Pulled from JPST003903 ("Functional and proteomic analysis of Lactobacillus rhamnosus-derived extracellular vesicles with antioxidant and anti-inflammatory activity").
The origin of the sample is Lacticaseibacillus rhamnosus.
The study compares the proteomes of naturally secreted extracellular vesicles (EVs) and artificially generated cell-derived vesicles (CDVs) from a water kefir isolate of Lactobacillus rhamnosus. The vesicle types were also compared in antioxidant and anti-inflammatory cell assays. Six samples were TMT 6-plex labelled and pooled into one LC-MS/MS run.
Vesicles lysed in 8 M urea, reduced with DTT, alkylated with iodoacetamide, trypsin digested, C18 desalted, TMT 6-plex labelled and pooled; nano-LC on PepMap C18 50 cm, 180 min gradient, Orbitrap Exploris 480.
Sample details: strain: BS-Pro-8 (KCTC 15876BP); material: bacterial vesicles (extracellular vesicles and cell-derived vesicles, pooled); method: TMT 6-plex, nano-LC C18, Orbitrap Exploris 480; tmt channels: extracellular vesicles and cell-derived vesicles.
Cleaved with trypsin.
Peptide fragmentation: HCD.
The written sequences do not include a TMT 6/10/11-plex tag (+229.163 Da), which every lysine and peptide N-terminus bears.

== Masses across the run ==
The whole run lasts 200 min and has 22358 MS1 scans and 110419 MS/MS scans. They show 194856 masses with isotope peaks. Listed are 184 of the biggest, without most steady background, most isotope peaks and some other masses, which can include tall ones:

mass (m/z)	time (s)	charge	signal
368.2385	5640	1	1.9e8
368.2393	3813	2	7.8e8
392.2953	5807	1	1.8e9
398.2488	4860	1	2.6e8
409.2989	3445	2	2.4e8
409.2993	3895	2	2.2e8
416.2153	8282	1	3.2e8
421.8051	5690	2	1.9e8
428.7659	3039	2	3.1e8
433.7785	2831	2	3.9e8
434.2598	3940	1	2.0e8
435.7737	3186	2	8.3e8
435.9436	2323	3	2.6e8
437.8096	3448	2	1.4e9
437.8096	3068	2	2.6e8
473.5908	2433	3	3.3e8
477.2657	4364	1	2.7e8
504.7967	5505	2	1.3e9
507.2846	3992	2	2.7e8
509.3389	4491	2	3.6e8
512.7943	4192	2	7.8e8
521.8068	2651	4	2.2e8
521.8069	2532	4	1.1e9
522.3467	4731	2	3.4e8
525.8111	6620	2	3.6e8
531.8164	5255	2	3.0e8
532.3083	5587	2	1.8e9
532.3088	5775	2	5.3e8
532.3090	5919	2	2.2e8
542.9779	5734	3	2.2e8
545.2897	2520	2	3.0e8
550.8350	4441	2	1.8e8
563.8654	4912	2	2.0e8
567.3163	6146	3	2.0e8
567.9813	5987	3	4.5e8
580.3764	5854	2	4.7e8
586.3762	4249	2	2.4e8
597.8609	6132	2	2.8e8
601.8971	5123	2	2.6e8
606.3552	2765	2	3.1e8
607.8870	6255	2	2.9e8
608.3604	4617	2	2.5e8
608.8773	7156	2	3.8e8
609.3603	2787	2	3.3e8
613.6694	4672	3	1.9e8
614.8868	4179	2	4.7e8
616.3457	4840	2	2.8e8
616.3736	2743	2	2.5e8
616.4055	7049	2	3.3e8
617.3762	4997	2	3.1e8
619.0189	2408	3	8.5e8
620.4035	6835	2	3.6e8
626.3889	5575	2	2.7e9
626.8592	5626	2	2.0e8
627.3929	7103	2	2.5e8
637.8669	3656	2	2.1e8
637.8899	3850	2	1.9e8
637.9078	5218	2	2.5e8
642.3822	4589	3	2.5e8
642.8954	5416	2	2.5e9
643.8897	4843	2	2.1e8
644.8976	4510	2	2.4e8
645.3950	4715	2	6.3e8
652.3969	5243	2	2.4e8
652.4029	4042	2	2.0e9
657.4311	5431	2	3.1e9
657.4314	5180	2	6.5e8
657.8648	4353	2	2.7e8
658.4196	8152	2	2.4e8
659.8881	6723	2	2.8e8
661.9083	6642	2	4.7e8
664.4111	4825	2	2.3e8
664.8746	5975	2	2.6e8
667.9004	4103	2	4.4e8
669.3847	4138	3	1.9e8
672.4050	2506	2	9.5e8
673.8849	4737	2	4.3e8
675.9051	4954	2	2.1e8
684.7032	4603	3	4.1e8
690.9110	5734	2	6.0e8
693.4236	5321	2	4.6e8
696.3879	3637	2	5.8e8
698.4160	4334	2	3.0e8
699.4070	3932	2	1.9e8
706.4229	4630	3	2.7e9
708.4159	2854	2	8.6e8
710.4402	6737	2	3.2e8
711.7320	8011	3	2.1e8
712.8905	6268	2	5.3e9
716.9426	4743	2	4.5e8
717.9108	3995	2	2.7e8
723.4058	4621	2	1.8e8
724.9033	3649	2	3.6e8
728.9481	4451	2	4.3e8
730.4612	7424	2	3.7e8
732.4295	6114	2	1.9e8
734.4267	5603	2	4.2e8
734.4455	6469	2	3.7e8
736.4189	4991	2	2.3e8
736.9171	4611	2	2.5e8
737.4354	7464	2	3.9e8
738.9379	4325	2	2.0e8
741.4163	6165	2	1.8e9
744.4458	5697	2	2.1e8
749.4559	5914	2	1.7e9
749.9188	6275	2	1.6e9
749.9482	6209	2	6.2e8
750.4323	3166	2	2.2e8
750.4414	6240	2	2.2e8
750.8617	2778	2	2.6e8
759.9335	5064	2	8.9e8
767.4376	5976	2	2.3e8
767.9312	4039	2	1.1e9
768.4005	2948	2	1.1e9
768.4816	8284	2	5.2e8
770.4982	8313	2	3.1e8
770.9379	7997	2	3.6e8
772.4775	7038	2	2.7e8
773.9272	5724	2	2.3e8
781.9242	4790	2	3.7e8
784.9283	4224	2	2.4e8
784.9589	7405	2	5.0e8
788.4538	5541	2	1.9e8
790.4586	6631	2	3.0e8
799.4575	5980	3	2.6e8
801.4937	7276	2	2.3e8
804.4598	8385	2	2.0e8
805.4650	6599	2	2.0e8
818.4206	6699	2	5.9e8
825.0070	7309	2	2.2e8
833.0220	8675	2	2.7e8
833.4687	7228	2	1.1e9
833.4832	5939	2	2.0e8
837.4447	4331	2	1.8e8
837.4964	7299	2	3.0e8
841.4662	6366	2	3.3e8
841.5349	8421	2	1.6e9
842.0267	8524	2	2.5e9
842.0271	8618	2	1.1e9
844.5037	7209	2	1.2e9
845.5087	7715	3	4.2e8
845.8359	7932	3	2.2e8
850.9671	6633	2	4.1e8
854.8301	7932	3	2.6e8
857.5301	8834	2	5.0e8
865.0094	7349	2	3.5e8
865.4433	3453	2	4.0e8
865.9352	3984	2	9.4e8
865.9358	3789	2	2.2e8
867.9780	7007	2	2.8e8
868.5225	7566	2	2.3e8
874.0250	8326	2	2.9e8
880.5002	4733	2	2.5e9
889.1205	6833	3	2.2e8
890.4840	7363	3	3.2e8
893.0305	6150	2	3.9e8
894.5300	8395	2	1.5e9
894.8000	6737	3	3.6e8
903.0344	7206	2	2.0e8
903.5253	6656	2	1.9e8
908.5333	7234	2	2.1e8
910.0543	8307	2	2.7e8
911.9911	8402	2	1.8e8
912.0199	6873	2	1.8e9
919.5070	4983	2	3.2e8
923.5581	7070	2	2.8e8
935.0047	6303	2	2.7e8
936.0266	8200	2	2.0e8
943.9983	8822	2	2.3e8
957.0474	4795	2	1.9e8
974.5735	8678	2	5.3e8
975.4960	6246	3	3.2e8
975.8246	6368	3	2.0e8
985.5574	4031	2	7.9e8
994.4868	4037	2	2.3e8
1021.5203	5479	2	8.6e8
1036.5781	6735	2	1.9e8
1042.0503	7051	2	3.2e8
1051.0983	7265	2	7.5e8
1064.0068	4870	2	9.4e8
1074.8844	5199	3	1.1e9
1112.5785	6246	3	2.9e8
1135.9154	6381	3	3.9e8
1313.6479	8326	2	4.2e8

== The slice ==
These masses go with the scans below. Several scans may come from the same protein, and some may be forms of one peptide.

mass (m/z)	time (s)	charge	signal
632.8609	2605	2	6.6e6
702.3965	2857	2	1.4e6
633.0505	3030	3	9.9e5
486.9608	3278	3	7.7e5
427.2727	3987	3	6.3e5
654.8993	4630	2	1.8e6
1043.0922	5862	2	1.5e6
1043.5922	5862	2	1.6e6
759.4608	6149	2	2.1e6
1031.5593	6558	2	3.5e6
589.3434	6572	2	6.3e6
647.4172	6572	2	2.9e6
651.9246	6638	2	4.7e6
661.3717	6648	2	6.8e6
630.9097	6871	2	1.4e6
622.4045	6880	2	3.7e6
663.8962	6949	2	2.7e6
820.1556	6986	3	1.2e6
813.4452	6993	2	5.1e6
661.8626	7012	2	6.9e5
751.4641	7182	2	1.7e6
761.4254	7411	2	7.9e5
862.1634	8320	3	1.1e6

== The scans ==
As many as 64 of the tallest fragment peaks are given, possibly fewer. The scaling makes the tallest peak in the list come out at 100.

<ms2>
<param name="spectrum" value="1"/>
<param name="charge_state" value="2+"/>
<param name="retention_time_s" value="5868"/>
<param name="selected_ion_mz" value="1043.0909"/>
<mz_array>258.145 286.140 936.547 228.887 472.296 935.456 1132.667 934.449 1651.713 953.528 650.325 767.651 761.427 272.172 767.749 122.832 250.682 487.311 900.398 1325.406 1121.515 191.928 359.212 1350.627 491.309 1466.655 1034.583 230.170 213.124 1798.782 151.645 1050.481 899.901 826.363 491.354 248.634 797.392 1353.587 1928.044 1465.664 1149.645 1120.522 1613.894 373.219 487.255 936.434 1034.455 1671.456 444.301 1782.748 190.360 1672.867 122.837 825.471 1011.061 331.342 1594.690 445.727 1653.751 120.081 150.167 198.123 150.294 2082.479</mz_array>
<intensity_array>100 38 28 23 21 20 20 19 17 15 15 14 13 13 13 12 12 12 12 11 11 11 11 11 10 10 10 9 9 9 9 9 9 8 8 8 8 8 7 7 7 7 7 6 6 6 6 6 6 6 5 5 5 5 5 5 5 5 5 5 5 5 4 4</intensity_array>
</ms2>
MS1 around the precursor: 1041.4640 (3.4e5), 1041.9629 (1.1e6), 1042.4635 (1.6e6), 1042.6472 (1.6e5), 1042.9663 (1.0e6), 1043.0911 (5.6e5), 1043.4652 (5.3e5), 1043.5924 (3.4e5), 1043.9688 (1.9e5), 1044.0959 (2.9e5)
Explained peaks: y6+ at 936.547; y8+ +PV at 1132.667; y12+ at 1613.894; b1+ +E at 359.212; b2+ +L at 472.296; b5+ +PQQ at 825.471; b6+ +Q at 953.528; b8+ +PV at 1149.645; a2+ at 444.301; precursor-NH3++ at 1034.583; immonium F at 120.081; tag ion at 230.170
Leading candidate: ELPQQQPVPTTFNK
Reliability: fairly high
Source protein: Thiol reductant ABC exporter subunit CydC (cydC, A0AAP8LVT6)

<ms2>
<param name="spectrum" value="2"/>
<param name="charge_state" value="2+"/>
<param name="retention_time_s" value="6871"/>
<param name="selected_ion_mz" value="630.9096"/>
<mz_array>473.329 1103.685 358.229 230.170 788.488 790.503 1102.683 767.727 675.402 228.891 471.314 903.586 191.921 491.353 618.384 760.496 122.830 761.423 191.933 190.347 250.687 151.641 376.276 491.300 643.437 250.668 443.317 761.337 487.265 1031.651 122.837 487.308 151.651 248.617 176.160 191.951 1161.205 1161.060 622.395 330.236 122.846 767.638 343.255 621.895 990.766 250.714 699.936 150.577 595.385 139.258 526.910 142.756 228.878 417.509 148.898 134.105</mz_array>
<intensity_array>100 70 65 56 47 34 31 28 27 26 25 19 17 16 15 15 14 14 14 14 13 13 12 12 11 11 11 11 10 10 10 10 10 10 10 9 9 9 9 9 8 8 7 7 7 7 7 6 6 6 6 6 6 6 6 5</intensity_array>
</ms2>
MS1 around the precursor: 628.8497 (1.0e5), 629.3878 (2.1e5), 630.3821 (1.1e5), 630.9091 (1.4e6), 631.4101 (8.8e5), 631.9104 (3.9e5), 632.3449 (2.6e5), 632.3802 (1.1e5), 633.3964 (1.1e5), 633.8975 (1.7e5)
Explained peaks: y1+ +K at 376.276; y2+ +P at 473.329; y4+ +GL at 643.437; y5+ +F at 790.503; y6+ +I at 903.586; b1+ +Q at 358.229; b2+ +I at 471.314; b3+ +F at 618.384; b4+ +G at 675.402; b5+ +L at 788.488; a1+ at 330.236; a2+ at 443.317; a5+ at 760.496; precursor-NH3++ at 622.395; tag ion at 230.170
Leading candidate: QIFGLPK
Reliability: high
Source protein: site-specific DNA-methyltransferase (adenine-specific) (E6L36_04915, A0AB74IBE6)

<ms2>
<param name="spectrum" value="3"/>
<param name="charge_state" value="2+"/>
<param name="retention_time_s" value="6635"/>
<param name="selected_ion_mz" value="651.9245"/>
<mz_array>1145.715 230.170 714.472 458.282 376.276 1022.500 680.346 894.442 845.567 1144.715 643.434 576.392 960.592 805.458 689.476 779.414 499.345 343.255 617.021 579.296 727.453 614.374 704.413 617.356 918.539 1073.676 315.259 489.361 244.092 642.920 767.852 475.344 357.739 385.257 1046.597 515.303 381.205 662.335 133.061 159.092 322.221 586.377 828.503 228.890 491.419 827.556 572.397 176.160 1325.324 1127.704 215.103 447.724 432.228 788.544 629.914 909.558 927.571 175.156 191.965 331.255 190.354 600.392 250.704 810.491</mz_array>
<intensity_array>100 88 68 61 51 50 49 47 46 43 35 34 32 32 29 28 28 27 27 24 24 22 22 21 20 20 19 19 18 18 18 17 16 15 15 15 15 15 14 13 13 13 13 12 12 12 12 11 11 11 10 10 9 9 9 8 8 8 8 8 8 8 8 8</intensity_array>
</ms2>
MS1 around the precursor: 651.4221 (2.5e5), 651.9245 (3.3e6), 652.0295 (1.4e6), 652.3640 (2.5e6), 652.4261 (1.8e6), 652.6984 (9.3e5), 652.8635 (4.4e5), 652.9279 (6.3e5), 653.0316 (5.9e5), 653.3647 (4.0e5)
Explained peaks: y1+ +K at 376.276; y2+ +V at 475.344; y3+ +T at 576.392; y4+ +L at 689.476; y5+ +V at 788.544; y6+ +G at 845.567; y7+ +D at 960.592; b1+ +I at 343.255; b2+ +D at 458.282; b3+ +G at 515.303; b4+ +V at 614.374; b5+ +L at 727.453; b6+ +T at 828.503; b7+ +V at 927.571; y6-H2O+ at 827.556; b6-H2O+ at 810.491; b7-H2O+ at 909.558; a1+ at 315.259; a4+ at 586.377; precursor-H2O++ at 642.920; tag ion at 230.170
Leading candidate: IDGVLTVK
Reliability: high
Source protein: ABC transporter permease (CYJ91_04395, A0AAP8J208)

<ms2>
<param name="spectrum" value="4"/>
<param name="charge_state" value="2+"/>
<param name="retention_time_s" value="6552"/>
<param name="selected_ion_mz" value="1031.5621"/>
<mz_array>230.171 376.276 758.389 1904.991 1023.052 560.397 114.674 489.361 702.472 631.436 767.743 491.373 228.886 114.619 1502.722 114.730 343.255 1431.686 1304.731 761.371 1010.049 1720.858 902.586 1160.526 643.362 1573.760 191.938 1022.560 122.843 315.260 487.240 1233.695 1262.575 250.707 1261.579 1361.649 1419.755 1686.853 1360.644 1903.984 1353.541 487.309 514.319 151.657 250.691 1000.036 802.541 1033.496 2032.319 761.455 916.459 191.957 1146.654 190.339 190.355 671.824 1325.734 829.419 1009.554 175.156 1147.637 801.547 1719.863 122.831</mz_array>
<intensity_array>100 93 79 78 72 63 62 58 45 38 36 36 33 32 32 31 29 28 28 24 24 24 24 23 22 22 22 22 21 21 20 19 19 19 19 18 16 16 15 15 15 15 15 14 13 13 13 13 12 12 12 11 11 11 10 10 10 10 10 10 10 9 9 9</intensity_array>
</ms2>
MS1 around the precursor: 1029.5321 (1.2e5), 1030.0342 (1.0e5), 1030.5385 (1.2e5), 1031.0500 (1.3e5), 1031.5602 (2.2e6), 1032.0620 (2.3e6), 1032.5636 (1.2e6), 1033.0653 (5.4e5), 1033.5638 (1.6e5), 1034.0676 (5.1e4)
Explained peaks: y1+ +K at 376.276; y2+ +L at 489.361; y3+ +A at 560.397; y4+ +A at 631.436; y5+ +A at 702.472; y6+ +V at 801.547; y7+ +T at 902.586; y9+ +DE at 1146.654; y10+ +S at 1233.695; y11+ +A at 1304.731; y12+ +D at 1419.755; y15+ +GNE at 1719.863; b1+ +L at 343.255; b3+ +GN at 514.319; b4+ +E at 643.362; b5+ +D at 758.389; b6+ +A at 829.419; b7+ +S at 916.459; b9+ +DE at 1160.526; b10+ +T at 1261.579; b11+ +V at 1360.644; b12+ +A at 1431.686; b13+ +A at 1502.722; b14+ +A at 1573.760; b15+ +L at 1686.853; a1+ at 315.260; precursor-H2O++ at 1022.560; precursor-NH3++ at 1023.052; tag ion at 230.171; b10+ iso1 at 1262.575; b11+ iso1 at 1361.649
Leading candidate: LGNEDASDETVAAALK
Reliability: high
Source protein: Thiol reductant ABC exporter subunit CydC (cydC, A0AAP8LVT6)

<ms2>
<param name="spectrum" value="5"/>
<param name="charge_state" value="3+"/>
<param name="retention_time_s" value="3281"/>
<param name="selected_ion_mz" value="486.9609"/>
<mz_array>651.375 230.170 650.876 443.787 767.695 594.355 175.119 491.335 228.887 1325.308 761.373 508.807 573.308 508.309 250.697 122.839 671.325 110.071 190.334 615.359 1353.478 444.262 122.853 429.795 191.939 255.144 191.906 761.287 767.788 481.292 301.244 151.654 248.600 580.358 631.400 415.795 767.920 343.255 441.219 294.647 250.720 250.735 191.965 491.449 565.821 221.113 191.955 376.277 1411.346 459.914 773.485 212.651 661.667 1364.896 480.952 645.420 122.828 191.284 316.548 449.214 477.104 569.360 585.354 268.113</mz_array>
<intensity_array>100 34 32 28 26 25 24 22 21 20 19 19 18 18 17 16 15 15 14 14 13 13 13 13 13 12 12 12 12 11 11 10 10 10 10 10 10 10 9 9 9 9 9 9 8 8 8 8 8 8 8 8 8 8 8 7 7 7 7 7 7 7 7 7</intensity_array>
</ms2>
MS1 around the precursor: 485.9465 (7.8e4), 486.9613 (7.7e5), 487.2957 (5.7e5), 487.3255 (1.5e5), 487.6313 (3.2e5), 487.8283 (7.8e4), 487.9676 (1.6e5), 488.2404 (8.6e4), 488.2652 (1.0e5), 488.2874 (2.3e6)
Explained peaks: y1+ +R at 175.119; y5+ at 773.485; y6++ +L at 443.787; y7++ +E at 508.309; y8++ +D at 565.821; b2+ +VD at 444.262; b3+ +E at 573.308; b7++ at 594.355; y2-NH3+ at 255.144; b7-H2O++ at 585.354; a1+ at 301.244; precursor-H2O+++ at 480.952; tag ion at 230.170; precursor-H2O+++ iso1 at 481.292; y7++ iso1 at 508.807
Leading candidate: VDELGSKPR
Reliability: high
Source protein: site-specific DNA-methyltransferase (adenine-specific) (E6L36_04915, A0AB74IBE6)

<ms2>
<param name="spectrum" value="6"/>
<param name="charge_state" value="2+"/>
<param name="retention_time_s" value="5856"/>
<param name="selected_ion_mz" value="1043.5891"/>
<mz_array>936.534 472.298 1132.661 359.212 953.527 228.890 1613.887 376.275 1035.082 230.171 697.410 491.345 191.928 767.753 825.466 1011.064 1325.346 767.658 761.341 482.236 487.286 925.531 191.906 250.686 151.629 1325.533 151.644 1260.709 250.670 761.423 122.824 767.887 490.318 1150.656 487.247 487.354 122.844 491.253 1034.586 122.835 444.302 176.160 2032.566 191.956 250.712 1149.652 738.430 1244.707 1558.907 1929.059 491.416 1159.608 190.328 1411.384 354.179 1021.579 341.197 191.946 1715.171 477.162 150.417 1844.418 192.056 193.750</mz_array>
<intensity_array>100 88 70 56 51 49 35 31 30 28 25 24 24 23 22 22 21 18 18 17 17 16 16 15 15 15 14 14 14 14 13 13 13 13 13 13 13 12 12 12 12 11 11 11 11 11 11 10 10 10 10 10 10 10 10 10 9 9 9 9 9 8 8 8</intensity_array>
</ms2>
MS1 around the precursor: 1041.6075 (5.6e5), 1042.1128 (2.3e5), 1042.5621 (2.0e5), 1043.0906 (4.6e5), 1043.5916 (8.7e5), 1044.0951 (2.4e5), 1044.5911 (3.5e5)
Explained peaks: y1+ +K at 376.275; y2+ +N at 490.318; y4+ +TF at 738.430; y6+ +PT at 936.534; y8+ +PV at 1132.661; y9+ +Q at 1260.709; y12+ +PQQ at 1613.887; b1+ +E at 359.212; b2+ +L at 472.298; b4+ +PQ at 697.410; b5+ +Q at 825.466; b6+ +Q at 953.527; b8+ +PV at 1149.652; a2+ at 444.302; a6+ at 925.531; precursor-NH3++ at 1034.586; int(PQQ) at 354.179; int(PQQQ) at 482.236; tag ion at 230.171; precursor-NH3++ iso1 at 1035.082; b8+ iso1 at 1150.656
Leading candidate: ELPQQQPVPTTFNK at M+1
Reliability: high
Source protein: Thiol reductant ABC exporter subunit CydC (cydC, A0AAP8LVT6)

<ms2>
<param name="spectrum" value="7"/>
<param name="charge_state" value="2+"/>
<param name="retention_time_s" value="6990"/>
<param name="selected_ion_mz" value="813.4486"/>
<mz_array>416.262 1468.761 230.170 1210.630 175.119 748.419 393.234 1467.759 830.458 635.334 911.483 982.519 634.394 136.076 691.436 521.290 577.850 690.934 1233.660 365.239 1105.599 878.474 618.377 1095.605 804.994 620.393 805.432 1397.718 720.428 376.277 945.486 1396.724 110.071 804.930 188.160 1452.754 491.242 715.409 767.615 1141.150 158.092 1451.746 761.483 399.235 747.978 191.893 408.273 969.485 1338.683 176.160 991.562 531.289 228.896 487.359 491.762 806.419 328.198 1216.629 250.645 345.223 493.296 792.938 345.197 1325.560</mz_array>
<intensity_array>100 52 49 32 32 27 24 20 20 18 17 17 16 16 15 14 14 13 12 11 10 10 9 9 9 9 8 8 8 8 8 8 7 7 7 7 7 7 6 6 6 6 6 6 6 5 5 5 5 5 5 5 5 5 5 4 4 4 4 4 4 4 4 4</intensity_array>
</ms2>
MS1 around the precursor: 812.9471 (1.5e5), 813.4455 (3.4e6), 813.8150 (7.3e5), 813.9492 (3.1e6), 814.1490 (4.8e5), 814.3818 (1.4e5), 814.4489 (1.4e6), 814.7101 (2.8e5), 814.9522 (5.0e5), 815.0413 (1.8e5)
Explained peaks: y1+ +R at 175.119; y3+ +GL at 345.223; y4+ +A at 416.262; y5+ +D at 531.289; y7+ +AL at 715.409; y8+ +Y at 878.474; y9+ +L at 991.562; y10+ +N at 1105.599; y11+ +Q at 1233.660; b1+ +Y at 393.234; b2+ +Q at 521.290; b3+ +N at 635.334; b4+ +L at 748.419; b5+ +Y at 911.483; b6+ +A at 982.519; b7+ +L at 1095.605; b8+ +D at 1210.630; b10+ +AG at 1338.683; y1-NH3+ at 158.092; y3-NH3+ at 328.198; y4-NH3+ at 399.235; y11-NH3+ at 1216.629; a1+ at 365.239; a2+ at 493.296; a4+ at 720.428; precursor-NH3++ at 804.930; immonium Y at 136.076; tag ion at 230.170; precursor-NH3++ iso1 at 805.432
Leading candidate: YQNLYALDAGLR
Reliability: high
Source protein: Thiol reductant ABC exporter subunit CydC (cydC, A0AAP8LVT6)

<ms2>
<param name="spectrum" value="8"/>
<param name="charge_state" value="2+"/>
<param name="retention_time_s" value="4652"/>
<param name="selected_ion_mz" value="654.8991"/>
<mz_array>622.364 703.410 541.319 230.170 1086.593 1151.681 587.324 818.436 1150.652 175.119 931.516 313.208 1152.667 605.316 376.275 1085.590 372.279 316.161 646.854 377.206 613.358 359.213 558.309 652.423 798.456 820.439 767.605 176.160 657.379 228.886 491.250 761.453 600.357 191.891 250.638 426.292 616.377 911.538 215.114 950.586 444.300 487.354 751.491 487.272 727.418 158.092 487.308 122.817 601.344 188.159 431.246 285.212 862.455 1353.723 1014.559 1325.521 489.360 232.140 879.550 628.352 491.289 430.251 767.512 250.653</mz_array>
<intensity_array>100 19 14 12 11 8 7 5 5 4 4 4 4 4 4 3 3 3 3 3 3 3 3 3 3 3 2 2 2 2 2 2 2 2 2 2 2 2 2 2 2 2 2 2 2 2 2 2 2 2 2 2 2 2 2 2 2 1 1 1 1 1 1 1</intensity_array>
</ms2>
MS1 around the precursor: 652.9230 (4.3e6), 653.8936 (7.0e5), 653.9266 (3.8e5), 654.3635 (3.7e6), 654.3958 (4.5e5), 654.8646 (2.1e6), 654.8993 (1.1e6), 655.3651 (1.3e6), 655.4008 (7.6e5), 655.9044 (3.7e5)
Explained peaks: y1+ +K at 376.275; y2+ +L at 489.360; y3+ +Y at 652.423; y4+ +V at 751.491; y6+ +GA at 879.550; y7+ +A at 950.586; b1+ +E at 359.213; b2+ +A at 430.251; b3+ +G at 487.272; b4+ +A at 558.309; b5+ +V at 657.379; b6+ +Y at 820.439; tag ion at 230.170
Leading candidate: EAGAVYLK
Reliability: fairly high
Source protein: site-specific DNA-methyltransferase (adenine-specific) (E6L36_04915, A0AB74IBE6)

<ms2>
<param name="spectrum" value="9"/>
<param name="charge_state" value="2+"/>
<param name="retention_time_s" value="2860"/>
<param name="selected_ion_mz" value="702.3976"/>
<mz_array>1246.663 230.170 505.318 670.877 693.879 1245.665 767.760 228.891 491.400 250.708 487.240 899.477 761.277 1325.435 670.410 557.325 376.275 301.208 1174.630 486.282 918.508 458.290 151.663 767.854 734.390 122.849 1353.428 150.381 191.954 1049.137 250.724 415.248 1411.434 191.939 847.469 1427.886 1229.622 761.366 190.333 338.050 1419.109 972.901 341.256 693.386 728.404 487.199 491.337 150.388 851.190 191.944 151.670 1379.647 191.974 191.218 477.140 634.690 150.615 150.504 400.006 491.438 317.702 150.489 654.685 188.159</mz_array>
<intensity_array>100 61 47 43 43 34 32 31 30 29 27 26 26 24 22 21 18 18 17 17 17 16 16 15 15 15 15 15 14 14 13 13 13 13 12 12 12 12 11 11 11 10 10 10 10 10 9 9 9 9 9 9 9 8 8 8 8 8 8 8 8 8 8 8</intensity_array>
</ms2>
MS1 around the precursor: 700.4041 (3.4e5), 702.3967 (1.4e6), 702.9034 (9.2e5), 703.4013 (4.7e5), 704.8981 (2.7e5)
Explained peaks: y1+ +K at 376.275; y2+ +E at 505.318; y4+ +ND at 734.390; y5+ +L at 847.469; y6+ +A at 918.508; b1+ +A at 301.208; b2+ +N at 415.248; b3+ +A at 486.282; b4+ +A at 557.325; b5+ +L at 670.410; b7+ +ND at 899.477; a3+ at 458.290; precursor-H2O++ at 693.386; precursor-NH3++ at 693.879; tag ion at 230.170
Leading candidate: ANAALNDEK
Reliability: high
Source protein: ABC transporter permease (CYJ91_04395, A0AAP8J208)

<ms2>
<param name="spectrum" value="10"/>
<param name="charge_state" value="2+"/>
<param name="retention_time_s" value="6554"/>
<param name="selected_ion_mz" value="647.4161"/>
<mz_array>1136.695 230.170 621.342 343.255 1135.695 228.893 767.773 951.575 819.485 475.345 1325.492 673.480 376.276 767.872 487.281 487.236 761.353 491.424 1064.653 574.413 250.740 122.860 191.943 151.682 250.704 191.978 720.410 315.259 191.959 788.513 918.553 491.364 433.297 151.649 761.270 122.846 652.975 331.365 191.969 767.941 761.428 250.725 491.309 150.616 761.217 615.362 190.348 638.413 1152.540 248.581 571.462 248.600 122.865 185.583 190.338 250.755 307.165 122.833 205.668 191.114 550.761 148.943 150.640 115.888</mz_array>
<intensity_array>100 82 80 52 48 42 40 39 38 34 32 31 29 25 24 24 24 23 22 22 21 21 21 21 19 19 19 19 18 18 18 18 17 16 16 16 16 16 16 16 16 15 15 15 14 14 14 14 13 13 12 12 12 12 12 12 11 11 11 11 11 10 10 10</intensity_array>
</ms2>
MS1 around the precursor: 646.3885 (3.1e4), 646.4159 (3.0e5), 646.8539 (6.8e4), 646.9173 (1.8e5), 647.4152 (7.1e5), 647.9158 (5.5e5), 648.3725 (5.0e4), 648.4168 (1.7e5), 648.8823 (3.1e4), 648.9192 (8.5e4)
Explained peaks: y1+ +K at 376.276; y2+ +V at 475.345; y3+ +V at 574.413; y4+ +V at 673.480; y5+ +D at 788.513; y6+ +Y at 951.575; b1+ +L at 343.255; b3+ +YD at 621.342; b4+ +V at 720.410; b5+ +V at 819.485; b6+ +V at 918.553; a1+ at 315.259; precursor-H2O++ at 638.413; tag ion at 230.170
Leading candidate: LYDVVVK
Reliability: high
Source protein: site-specific DNA-methyltransferase (adenine-specific) (E6L36_04915, A0AB74IBE6)

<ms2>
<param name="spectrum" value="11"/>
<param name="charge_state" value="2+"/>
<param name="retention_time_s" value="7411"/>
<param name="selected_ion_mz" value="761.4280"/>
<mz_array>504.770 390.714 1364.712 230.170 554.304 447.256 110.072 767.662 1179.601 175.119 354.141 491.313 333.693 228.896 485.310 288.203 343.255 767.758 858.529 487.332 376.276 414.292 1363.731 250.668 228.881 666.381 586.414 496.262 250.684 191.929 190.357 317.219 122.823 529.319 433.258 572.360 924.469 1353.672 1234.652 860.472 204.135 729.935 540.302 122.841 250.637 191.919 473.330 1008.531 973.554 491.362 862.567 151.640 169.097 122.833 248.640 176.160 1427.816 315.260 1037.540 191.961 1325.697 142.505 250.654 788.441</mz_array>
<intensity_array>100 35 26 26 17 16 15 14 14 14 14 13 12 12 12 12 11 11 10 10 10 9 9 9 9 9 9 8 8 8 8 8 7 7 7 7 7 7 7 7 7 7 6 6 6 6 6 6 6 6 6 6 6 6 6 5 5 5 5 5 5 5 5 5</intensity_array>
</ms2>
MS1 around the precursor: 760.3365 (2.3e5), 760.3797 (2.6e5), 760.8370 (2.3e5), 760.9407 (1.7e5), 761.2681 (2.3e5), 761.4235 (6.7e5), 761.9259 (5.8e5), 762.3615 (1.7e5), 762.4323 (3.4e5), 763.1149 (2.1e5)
Explained peaks: y1+ +R at 175.119; y2+ +I at 288.203; y11+ at 1179.601; b1+ +L at 343.255; b2+ +A at 414.292; b4+ +AS at 572.360; b6+ +SE at 788.441; b10+ at 1234.652; a1+ at 315.260; tag ion at 230.170
Leading candidate: LAASSELFGEIR
Reliability: fairly high
Source protein: site-specific DNA-methyltransferase (adenine-specific) (E6L36_04915, A0AB74IBE6)

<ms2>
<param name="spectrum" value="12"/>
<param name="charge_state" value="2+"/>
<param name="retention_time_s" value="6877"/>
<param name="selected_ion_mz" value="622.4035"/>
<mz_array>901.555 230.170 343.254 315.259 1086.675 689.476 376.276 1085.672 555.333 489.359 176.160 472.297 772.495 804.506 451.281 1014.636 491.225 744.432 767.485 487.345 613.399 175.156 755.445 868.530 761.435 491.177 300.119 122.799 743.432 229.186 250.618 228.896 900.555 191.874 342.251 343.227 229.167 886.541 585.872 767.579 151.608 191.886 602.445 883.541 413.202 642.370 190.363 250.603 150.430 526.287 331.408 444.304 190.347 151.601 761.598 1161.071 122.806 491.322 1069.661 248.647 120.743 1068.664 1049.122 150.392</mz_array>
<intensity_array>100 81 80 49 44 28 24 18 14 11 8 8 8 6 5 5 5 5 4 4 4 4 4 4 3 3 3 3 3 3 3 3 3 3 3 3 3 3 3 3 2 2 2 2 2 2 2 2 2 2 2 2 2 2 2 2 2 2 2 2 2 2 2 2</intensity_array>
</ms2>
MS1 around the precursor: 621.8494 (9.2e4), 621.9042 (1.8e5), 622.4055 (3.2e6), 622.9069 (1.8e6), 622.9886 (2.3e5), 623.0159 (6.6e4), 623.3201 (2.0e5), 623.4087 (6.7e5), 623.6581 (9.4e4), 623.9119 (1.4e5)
Explained peaks: y1+ +K at 376.276; y2+ +L at 489.359; y3+ +L at 602.445; y4+ +S at 689.476; y5+ +D at 804.506; y6+ +P at 901.555; y6++ at 451.281; b1+ +I at 343.254; b3+ +PD at 555.333; b4+ +S at 642.370; b5+ +L at 755.445; b6+ +L at 868.530; y6-H2O+ at 883.541; a1+ at 315.259; precursor-H2O++ at 613.399; int(PDS) at 300.119; int(PDSL) at 413.202; int(PDSLL) at 526.287; tag ion at 230.170
Leading candidate: IPDSLLK
Reliability: fairly high
Source protein: Melibiose symporter (BWR10_08915, A0A807RVC8)

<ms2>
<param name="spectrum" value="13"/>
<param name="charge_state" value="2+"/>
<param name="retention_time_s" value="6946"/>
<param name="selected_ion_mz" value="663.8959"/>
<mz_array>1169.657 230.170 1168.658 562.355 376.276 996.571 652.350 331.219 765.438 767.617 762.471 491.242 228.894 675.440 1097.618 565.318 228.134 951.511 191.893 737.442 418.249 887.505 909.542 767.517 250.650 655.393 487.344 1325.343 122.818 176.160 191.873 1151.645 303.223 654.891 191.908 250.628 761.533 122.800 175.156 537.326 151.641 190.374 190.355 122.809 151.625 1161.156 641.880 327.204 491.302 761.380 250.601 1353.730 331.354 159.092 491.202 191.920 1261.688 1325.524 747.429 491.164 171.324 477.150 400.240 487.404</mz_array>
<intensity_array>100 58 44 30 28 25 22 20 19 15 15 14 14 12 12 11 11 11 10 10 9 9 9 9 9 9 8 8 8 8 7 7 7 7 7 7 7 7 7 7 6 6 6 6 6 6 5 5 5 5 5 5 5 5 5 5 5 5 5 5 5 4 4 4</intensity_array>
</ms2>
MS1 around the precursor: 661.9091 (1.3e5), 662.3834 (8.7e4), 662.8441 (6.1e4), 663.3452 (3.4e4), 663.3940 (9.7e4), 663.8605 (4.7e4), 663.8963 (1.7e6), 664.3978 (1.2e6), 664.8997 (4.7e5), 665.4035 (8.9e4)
Explained peaks: y1+ +K at 376.276; y2+ +W at 562.355; y3+ +I at 675.440; y4+ +S at 762.471; y5+ +F at 909.542; y6+ +S at 996.571; b1+ +T at 331.219; b2+ +S at 418.249; b3+ +F at 565.318; b4+ +S at 652.350; b5+ +I at 765.438; b6+ +W at 951.511; b2-H2O+ at 400.240; b5-H2O+ at 747.429; a1+ at 303.223; a3+ at 537.326; a5+ at 737.442; precursor-H2O++ at 654.891; immonium W at 159.092; tag ion at 230.170; precursor-H2O++ iso1 at 655.393
Leading candidate: TSFSIWK
Reliability: high
Source protein: ABC transporter permease (CYJ91_04395, A0AAP8J208)

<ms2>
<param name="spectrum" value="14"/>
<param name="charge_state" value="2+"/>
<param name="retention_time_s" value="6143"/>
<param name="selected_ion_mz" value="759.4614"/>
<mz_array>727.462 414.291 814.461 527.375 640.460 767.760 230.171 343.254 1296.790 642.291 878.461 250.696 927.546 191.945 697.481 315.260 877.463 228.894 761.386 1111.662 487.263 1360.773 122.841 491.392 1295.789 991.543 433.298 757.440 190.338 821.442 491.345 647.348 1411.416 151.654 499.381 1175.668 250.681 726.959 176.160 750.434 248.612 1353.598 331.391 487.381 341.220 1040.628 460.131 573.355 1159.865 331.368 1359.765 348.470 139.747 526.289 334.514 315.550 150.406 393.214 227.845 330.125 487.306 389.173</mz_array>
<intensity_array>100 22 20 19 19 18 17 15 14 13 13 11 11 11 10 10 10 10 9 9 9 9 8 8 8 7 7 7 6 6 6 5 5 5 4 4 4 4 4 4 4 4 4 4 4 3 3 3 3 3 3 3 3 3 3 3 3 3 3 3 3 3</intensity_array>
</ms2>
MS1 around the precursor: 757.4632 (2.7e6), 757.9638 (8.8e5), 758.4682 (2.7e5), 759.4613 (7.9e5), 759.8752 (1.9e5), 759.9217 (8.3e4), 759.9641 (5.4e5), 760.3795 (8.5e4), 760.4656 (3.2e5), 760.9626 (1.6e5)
Explained peaks: y2+ +GK at 433.298; y6+ at 821.442; y7+ +G at 878.461; y8+ +L at 991.543; y10+ +AI at 1175.668; b1+ +I at 343.254; b2+ +A at 414.291; b3+ +I at 527.375; b4+ +L at 640.460; b5+ +G at 697.481; y4-CH4SO+ at 573.355; y6-CH4SO+ at 757.440; y7-CH4SO+ at 814.461; y8-CH4SO+ at 927.546; y9-CH4SO+ at 1040.628; y10-CH4SO+ at 1111.662; a1+ at 315.260; a3+ at 499.381; precursor-CH4SO++ at 727.462; tag ion at 230.171
Leading candidate: IAILGPSGM[Oxidation]GK
Reliability: high
Source protein: Thiol reductant ABC exporter subunit CydC (cydC, A0AAP8LVT6)

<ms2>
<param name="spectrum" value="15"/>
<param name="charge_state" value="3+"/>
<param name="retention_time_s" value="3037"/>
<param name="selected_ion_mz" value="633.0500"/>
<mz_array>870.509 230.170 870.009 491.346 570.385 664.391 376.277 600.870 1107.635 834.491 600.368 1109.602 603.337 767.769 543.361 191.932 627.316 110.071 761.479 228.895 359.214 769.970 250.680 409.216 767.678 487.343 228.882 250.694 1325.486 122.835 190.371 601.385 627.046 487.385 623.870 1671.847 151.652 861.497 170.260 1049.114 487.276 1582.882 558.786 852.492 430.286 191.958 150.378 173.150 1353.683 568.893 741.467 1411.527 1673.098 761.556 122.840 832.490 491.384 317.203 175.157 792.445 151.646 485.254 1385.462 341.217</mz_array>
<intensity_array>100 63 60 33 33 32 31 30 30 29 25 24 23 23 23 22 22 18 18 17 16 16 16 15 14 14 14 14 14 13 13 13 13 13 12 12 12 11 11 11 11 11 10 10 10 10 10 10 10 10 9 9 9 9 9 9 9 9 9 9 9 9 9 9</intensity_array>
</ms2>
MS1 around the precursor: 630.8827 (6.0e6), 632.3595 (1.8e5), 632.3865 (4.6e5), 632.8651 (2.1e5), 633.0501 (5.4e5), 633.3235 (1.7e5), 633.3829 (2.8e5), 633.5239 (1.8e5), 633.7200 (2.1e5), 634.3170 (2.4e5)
Explained peaks: y1+ +K at 376.277; y3+ +PP at 570.385; y6++ +GTK at 543.361; y10++ at 741.467; y11++ +G at 769.970; b1+ +E at 359.214; b9++ at 664.391; precursor-H2O+++ at 627.046; tag ion at 230.170
Leading candidate: EGPVAEGTKPPK
Reliability: fairly high
Source protein: Melibiose symporter (BWR10_08915, A0A807RVC8)

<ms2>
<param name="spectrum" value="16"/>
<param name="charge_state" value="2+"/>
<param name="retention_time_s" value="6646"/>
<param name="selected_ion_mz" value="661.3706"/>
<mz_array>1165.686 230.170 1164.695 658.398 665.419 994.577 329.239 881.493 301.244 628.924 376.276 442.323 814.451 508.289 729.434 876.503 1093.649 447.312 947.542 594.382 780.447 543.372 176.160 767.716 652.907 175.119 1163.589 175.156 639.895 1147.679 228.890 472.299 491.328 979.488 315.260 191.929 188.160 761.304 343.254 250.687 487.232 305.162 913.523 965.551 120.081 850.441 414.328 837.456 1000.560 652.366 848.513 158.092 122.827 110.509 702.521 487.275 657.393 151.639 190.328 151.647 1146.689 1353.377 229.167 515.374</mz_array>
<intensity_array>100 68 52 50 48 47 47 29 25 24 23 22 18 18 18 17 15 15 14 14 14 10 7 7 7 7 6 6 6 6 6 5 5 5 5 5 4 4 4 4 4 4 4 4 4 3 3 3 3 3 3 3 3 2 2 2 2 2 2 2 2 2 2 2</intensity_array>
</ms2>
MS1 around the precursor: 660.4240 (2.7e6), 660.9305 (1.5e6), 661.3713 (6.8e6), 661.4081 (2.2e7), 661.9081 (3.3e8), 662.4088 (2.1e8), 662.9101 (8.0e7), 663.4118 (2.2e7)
Explained peaks: y1+ +R at 175.119; y4+ +VSF at 508.289; y7+ +LND at 850.441; y8+ +E at 979.488; b1+ +I at 343.254; b2+ +E at 472.299; b5+ +LND at 814.451; b6+ +V at 913.523; b7+ +S at 1000.560; y1-NH3+ at 158.092; y2-NH3+ at 305.162; a1+ at 315.260; precursor-H2O++ at 652.366; immonium F at 120.081; tag ion at 230.170
Leading candidate: IELNDVSFR
Reliability: fairly high
Source protein: Thiol reductant ABC exporter subunit CydC (cydC, A0AAP8LVT6)
Probable co-eluting peptide: VLTDAFAK (2+), giving y1+ at 376.276; b2+ at 442.323; y2+ at 447.312; b3+ at 543.372; y3+ at 594.382; b4+ at 658.398; y4+ at 665.419; b5+ at 729.434; y5+ at 780.447; b6+ at 876.503; y6+ at 881.493; b7+ at 947.542; y7+ at 994.577

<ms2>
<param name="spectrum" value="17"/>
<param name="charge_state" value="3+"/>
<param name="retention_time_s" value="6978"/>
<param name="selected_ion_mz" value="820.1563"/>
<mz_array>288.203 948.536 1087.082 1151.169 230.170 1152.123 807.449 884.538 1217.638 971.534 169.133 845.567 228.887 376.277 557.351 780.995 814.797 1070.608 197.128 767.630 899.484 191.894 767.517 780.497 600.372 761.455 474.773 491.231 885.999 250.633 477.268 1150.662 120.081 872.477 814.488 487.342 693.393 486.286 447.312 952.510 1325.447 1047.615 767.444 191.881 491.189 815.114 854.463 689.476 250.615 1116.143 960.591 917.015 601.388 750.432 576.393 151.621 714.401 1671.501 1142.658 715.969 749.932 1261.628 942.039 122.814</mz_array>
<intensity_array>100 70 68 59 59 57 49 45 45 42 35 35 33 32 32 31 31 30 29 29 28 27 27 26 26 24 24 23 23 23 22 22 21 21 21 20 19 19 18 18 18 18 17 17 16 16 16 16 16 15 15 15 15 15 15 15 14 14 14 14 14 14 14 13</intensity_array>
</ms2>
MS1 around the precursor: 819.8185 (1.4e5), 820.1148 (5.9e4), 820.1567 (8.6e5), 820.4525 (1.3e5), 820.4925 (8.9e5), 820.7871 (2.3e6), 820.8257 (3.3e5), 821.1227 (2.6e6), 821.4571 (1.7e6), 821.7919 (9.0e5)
Relative to scan 9, this peptide measures about 1054.67 Da heavier. Recurring here: that scan's b3+, b7+ and y1+.
Explained peaks: y1+ +K at 376.277; y3+ +TV at 576.393; y4+ +L at 689.476; y6+ +GV at 845.567; y7+ +D at 960.591; y9++ +KI at 715.969; y10++ +E at 780.497; b3+ +ANA at 486.286; b7+ at 899.484; b9++ +EK at 693.393; b10++ +I at 749.932; b11++ +D at 807.449; b14++ +GVL at 942.039; precursor-NH3+++ at 814.488; tag ion at 230.170; b10++ iso1 at 750.432; y10++ iso1 at 780.995
Leading candidate: ANAALNDEKIDGVLTVK
Reliability: high
Source protein: ABC transporter permease (CYJ91_04395, A0AAP8J208)

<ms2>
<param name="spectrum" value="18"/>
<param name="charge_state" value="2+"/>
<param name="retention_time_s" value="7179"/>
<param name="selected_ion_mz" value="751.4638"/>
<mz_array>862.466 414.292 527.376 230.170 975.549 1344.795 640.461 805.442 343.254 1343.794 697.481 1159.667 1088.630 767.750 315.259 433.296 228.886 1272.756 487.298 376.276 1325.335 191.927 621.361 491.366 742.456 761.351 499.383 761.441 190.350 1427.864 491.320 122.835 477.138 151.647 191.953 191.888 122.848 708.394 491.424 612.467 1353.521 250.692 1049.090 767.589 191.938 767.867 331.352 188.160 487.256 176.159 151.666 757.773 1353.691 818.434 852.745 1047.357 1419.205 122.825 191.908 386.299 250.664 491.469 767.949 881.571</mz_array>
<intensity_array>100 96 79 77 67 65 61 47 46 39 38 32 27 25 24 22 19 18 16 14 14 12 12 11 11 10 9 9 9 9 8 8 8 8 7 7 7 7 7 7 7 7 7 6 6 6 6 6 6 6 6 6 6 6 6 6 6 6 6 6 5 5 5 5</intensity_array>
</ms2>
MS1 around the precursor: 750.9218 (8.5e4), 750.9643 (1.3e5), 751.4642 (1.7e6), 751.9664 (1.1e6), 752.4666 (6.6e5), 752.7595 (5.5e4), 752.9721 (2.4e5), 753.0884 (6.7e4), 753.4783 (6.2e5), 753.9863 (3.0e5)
Relative to scan 14, this peptide measures about 16.00 Da lighter. Shared peaks include scan 14's b1+, b2+, b3+, b4+, b5+ and y2+. Moved by the same mass: that scan's y6+ to 805.442, y7+ to 862.466, y8+ to 975.549, y10+ to 1159.667.
Explained peaks: y1+ +K at 376.276; y2+ +G at 433.296; y4+ +GM at 621.361; y5+ +S at 708.394; y6+ +P at 805.442; y7+ +G at 862.466; y8+ +L at 975.549; y9+ +I at 1088.630; y10+ +A at 1159.667; b1+ +I at 343.254; b2+ +A at 414.292; b3+ +I at 527.376; b4+ +L at 640.461; b5+ +G at 697.481; b7+ +PS at 881.571; a1+ at 315.259; a2+ at 386.299; a3+ at 499.383; a4+ at 612.467; precursor-H2O++ at 742.456; tag ion at 230.170
Leading candidate: IAILGPSGMGK
Reliability: high
Source protein: Thiol reductant ABC exporter subunit CydC (cydC, A0AAP8LVT6)

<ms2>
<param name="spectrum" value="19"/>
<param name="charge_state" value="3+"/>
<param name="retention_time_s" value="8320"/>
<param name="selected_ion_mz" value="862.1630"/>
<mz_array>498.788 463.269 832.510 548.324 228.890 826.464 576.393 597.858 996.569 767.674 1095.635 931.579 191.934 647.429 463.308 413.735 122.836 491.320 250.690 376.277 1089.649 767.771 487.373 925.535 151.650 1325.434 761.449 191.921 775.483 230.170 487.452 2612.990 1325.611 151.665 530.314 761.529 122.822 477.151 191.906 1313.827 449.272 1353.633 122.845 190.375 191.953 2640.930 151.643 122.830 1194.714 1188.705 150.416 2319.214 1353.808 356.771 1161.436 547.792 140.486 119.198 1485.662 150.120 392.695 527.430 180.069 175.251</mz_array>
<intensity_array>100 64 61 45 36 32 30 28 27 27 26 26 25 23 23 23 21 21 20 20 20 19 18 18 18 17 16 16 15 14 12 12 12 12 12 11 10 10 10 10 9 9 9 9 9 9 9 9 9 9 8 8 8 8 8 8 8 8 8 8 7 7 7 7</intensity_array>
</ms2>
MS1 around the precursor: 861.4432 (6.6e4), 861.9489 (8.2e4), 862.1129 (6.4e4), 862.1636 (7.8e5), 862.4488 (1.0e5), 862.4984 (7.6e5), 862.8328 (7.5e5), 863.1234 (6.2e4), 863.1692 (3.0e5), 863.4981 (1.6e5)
Explained peaks: y1+ +K at 376.277; y2+ +S at 463.308; y3+ +L at 576.393; y4+ +A at 647.429; y5+ +Q at 775.483; y6+ +G at 832.510; y7+ +V at 931.579; y9+ +SA at 1089.649; b3+ +TQA at 530.314; b6+ +PAQ at 826.464; b7+ +V at 925.535; b8+ +A at 996.569; b9+ +V at 1095.635; b10+ +V at 1194.714; tag ion at 230.170
Leading candidate: TQAPAQVAVVSDVSAVGQALSK
Reliability: high
Source protein: ABC transporter permease (CYJ91_04395, A0AAP8J208)

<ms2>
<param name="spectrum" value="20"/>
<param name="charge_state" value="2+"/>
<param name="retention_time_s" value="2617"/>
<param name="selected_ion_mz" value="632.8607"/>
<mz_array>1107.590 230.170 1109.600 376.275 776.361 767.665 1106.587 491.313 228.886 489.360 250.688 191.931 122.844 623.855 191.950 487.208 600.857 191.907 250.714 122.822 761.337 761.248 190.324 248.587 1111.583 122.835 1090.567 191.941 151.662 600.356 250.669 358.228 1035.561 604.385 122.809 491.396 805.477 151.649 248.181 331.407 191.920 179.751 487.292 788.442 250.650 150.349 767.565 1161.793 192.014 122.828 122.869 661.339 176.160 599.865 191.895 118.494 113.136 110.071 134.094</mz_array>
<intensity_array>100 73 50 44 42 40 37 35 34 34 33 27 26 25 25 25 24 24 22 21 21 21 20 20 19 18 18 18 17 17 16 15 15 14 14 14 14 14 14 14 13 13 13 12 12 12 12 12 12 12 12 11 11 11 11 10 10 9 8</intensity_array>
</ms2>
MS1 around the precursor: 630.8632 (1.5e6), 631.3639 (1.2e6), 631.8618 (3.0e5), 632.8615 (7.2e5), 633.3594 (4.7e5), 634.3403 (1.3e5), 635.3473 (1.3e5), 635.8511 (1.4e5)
Explained peaks: y1+ +K at 376.275; y2+ +L at 489.360; y3+ +D at 604.385; b1+ +Q at 358.228; b4+ +STD at 661.339; b5+ +D at 776.361; precursor-H2O++ at 623.855; tag ion at 230.170
Leading candidate: QSTDDLK
Reliability: low
Source protein: ABC transporter permease (CYJ91_04395, A0AAP8J208), if the peptide is right

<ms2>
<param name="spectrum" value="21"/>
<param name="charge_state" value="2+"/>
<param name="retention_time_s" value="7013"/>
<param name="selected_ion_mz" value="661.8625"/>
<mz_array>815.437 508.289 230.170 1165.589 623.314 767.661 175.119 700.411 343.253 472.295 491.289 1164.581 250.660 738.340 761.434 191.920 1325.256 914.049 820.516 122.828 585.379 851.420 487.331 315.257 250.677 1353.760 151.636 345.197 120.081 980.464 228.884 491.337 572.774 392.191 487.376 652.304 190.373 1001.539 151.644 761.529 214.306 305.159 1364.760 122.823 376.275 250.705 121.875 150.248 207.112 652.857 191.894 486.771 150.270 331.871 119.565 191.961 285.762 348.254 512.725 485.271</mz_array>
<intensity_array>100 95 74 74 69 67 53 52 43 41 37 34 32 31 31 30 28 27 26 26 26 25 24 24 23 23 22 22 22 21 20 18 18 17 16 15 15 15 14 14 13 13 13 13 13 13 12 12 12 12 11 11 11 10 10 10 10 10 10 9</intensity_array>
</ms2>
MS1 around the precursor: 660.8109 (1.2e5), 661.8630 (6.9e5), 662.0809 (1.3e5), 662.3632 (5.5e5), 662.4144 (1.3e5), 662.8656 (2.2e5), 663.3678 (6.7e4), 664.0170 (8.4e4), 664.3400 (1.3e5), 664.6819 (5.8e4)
Relative to scan 16, this peptide measures about 0.98 Da heavier. Shared peaks include scan 16's b1+, b2+, y1+ and y4+. Shifted by that mass: scan 16's b5+ to 815.437, b7+ to 1001.539, y7+ to 851.420, y8+ to 980.464.
Explained peaks: y1+ +R at 175.119; y4+ +VSF at 508.289; y5+ +D at 623.314; y6+ +N[Deamidated] at 738.340; y7+ +L at 851.420; y8+ +E at 980.464; b1+ +I at 343.253; b2+ +E at 472.295; b3+ +L at 585.379; b4+ +N[Deamidated] at 700.411; b5+ +D at 815.437; b7+ +VS at 1001.539; y2-NH3+ at 305.159; y3-NH3+ at 392.191; a1+ at 315.257; precursor-H2O++ at 652.857; immonium F at 120.081; tag ion at 230.170
Leading candidate: IELN[Deamidated]DVSFR
Reliability: high
Source protein: Thiol reductant ABC exporter subunit CydC (cydC, A0AAP8LVT6)

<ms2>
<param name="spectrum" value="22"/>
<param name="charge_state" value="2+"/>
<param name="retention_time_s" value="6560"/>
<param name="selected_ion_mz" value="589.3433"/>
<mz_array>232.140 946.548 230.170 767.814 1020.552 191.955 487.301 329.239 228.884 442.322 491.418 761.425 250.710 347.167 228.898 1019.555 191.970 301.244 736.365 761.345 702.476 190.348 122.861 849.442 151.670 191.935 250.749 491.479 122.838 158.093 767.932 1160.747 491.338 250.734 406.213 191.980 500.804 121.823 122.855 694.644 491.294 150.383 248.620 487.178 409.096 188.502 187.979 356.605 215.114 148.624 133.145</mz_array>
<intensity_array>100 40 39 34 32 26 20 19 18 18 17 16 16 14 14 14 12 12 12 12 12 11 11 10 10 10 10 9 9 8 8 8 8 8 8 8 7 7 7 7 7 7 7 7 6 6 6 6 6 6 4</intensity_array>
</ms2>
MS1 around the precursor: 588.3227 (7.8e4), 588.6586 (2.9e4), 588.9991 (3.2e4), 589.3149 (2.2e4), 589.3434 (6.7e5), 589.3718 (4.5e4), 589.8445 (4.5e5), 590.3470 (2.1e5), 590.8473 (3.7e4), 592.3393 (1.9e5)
Explained peaks: y2+ +GR at 232.140; y3+ +D at 347.167; y6+ +FLE at 736.365; y7+ +I at 849.442; b1+ +V at 329.239; b2+ +I at 442.322; b4+ +FL at 702.476; b6+ +ED at 946.548; y1-NH3+ at 158.093; y2-NH3+ at 215.114; a1+ at 301.244; tag ion at 230.170
Leading candidate: VIFLEDGR
Reliability: high
Source protein: Thiol reductant ABC exporter subunit CydC (cydC, A0AAP8LVT6)

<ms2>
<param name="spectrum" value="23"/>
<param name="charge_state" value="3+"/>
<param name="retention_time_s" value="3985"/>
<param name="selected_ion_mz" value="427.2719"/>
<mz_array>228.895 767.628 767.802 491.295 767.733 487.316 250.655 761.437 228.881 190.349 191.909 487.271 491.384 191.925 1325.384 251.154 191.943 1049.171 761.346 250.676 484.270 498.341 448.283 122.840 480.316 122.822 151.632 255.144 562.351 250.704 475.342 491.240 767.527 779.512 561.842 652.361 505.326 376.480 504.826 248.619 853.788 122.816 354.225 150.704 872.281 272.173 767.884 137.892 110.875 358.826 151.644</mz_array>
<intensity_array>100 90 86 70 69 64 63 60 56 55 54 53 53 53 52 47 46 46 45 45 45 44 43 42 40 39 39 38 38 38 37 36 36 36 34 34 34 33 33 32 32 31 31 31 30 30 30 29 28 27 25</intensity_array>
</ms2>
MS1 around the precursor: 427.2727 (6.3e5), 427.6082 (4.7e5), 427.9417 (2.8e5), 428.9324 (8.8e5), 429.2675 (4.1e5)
Explained peaks: y2+ +PR at 272.173; y4+ +II at 498.341; y7+ +PAI at 779.512; b2++ +DR at 251.154; b6++ at 448.283; b7++ +I at 504.826; y2-NH3+ at 255.144; b2-NH3+ at 484.270; b4-NH3+ at 652.361; b7++ iso1 at 505.326
Leading candidate: DRPAIIIPR
Reliability: low
Source protein: site-specific DNA-methyltransferase (adenine-specific) (E6L36_04915, A0AB74IBE6), if the peptide is right

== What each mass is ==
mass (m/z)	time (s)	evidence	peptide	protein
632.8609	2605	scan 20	QSTDDLK (uncertain)	ABC transporter permease (A0AAP8J208), if the peptide is right
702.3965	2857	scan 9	ANAALNDEK	ABC transporter permease (A0AAP8J208)
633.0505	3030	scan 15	EGPVAEGTKPPK	Melibiose symporter (A0A807RVC8)
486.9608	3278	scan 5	VDELGSKPR	site-specific DNA-methyltransferase (adenine-specific) (A0AB74IBE6)
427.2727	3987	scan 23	DRPAIIIPR (only a guess)	site-specific DNA-methyltransferase (adenine-specific) (A0AB74IBE6), if the peptide is right
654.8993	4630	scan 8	EAGAVYLK	site-specific DNA-methyltransferase (adenine-specific) (A0AB74IBE6)
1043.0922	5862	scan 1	ELPQQQPVPTTFNK	cydC
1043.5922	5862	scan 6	ELPQQQPVPTTFNK at M+1	cydC
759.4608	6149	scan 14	IAILGPSGM[Oxidation]GK	cydC
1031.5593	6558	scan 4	LGNEDASDETVAAALK	cydC
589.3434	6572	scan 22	VIFLEDGR	cydC
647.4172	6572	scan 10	LYDVVVK	site-specific DNA-methyltransferase (adenine-specific) (A0AB74IBE6)
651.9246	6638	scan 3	IDGVLTVK	ABC transporter permease (A0AAP8J208)
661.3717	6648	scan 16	IELNDVSFR	cydC
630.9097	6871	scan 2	QIFGLPK	site-specific DNA-methyltransferase (adenine-specific) (A0AB74IBE6)
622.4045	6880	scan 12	IPDSLLK	Melibiose symporter (A0A807RVC8)
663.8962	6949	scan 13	TSFSIWK	ABC transporter permease (A0AAP8J208)
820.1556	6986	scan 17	ANAALNDEKIDGVLTVK	ABC transporter permease (A0AAP8J208)
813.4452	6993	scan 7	YQNLYALDAGLR	cydC
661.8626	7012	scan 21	IELN[Deamidated]DVSFR	cydC
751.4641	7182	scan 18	IAILGPSGMGK	cydC
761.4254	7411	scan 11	LAASSELFGEIR	site-specific DNA-methyltransferase (adenine-specific) (A0AB74IBE6)
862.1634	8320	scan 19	TQAPAQVAVVSDVSAVGQALSK	ABC transporter permease (A0AAP8J208)

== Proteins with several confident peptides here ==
- Scans 1, 4, 6, 7, 14, 16, 18, 21 and 22: 6 peptides of Thiol reductant ABC exporter subunit CydC (cydC, A0AAP8LVT6). These scans cover residues 322-344, 366-376, 432-447, 540-547 and 564-575 of its 575 residues.
- Scans 2, 5, 8, 10 and 11: 5 peptides of site-specific DNA-methyltransferase (adenine-specific) (E6L36_04915, A0AB74IBE6). These scans cover residues 50-57, 80-88, 151-157, 610-616 and 702-713 of its 887 residues. Scan 23 may belong here too.
- Scans 3, 9, 13, 17 and 19: 5 peptides of ABC transporter permease (CYJ91_04395, A0AAP8J208). These scans cover residues 45-66, 83-99 and 405-411 of its 419 residues. Scan 20 may belong here too.
- Scans 12 and 15: 2 peptides of Melibiose symporter (BWR10_08915, A0A807RVC8). These scans cover residues 215-226 and 418-424 of its 477 residues.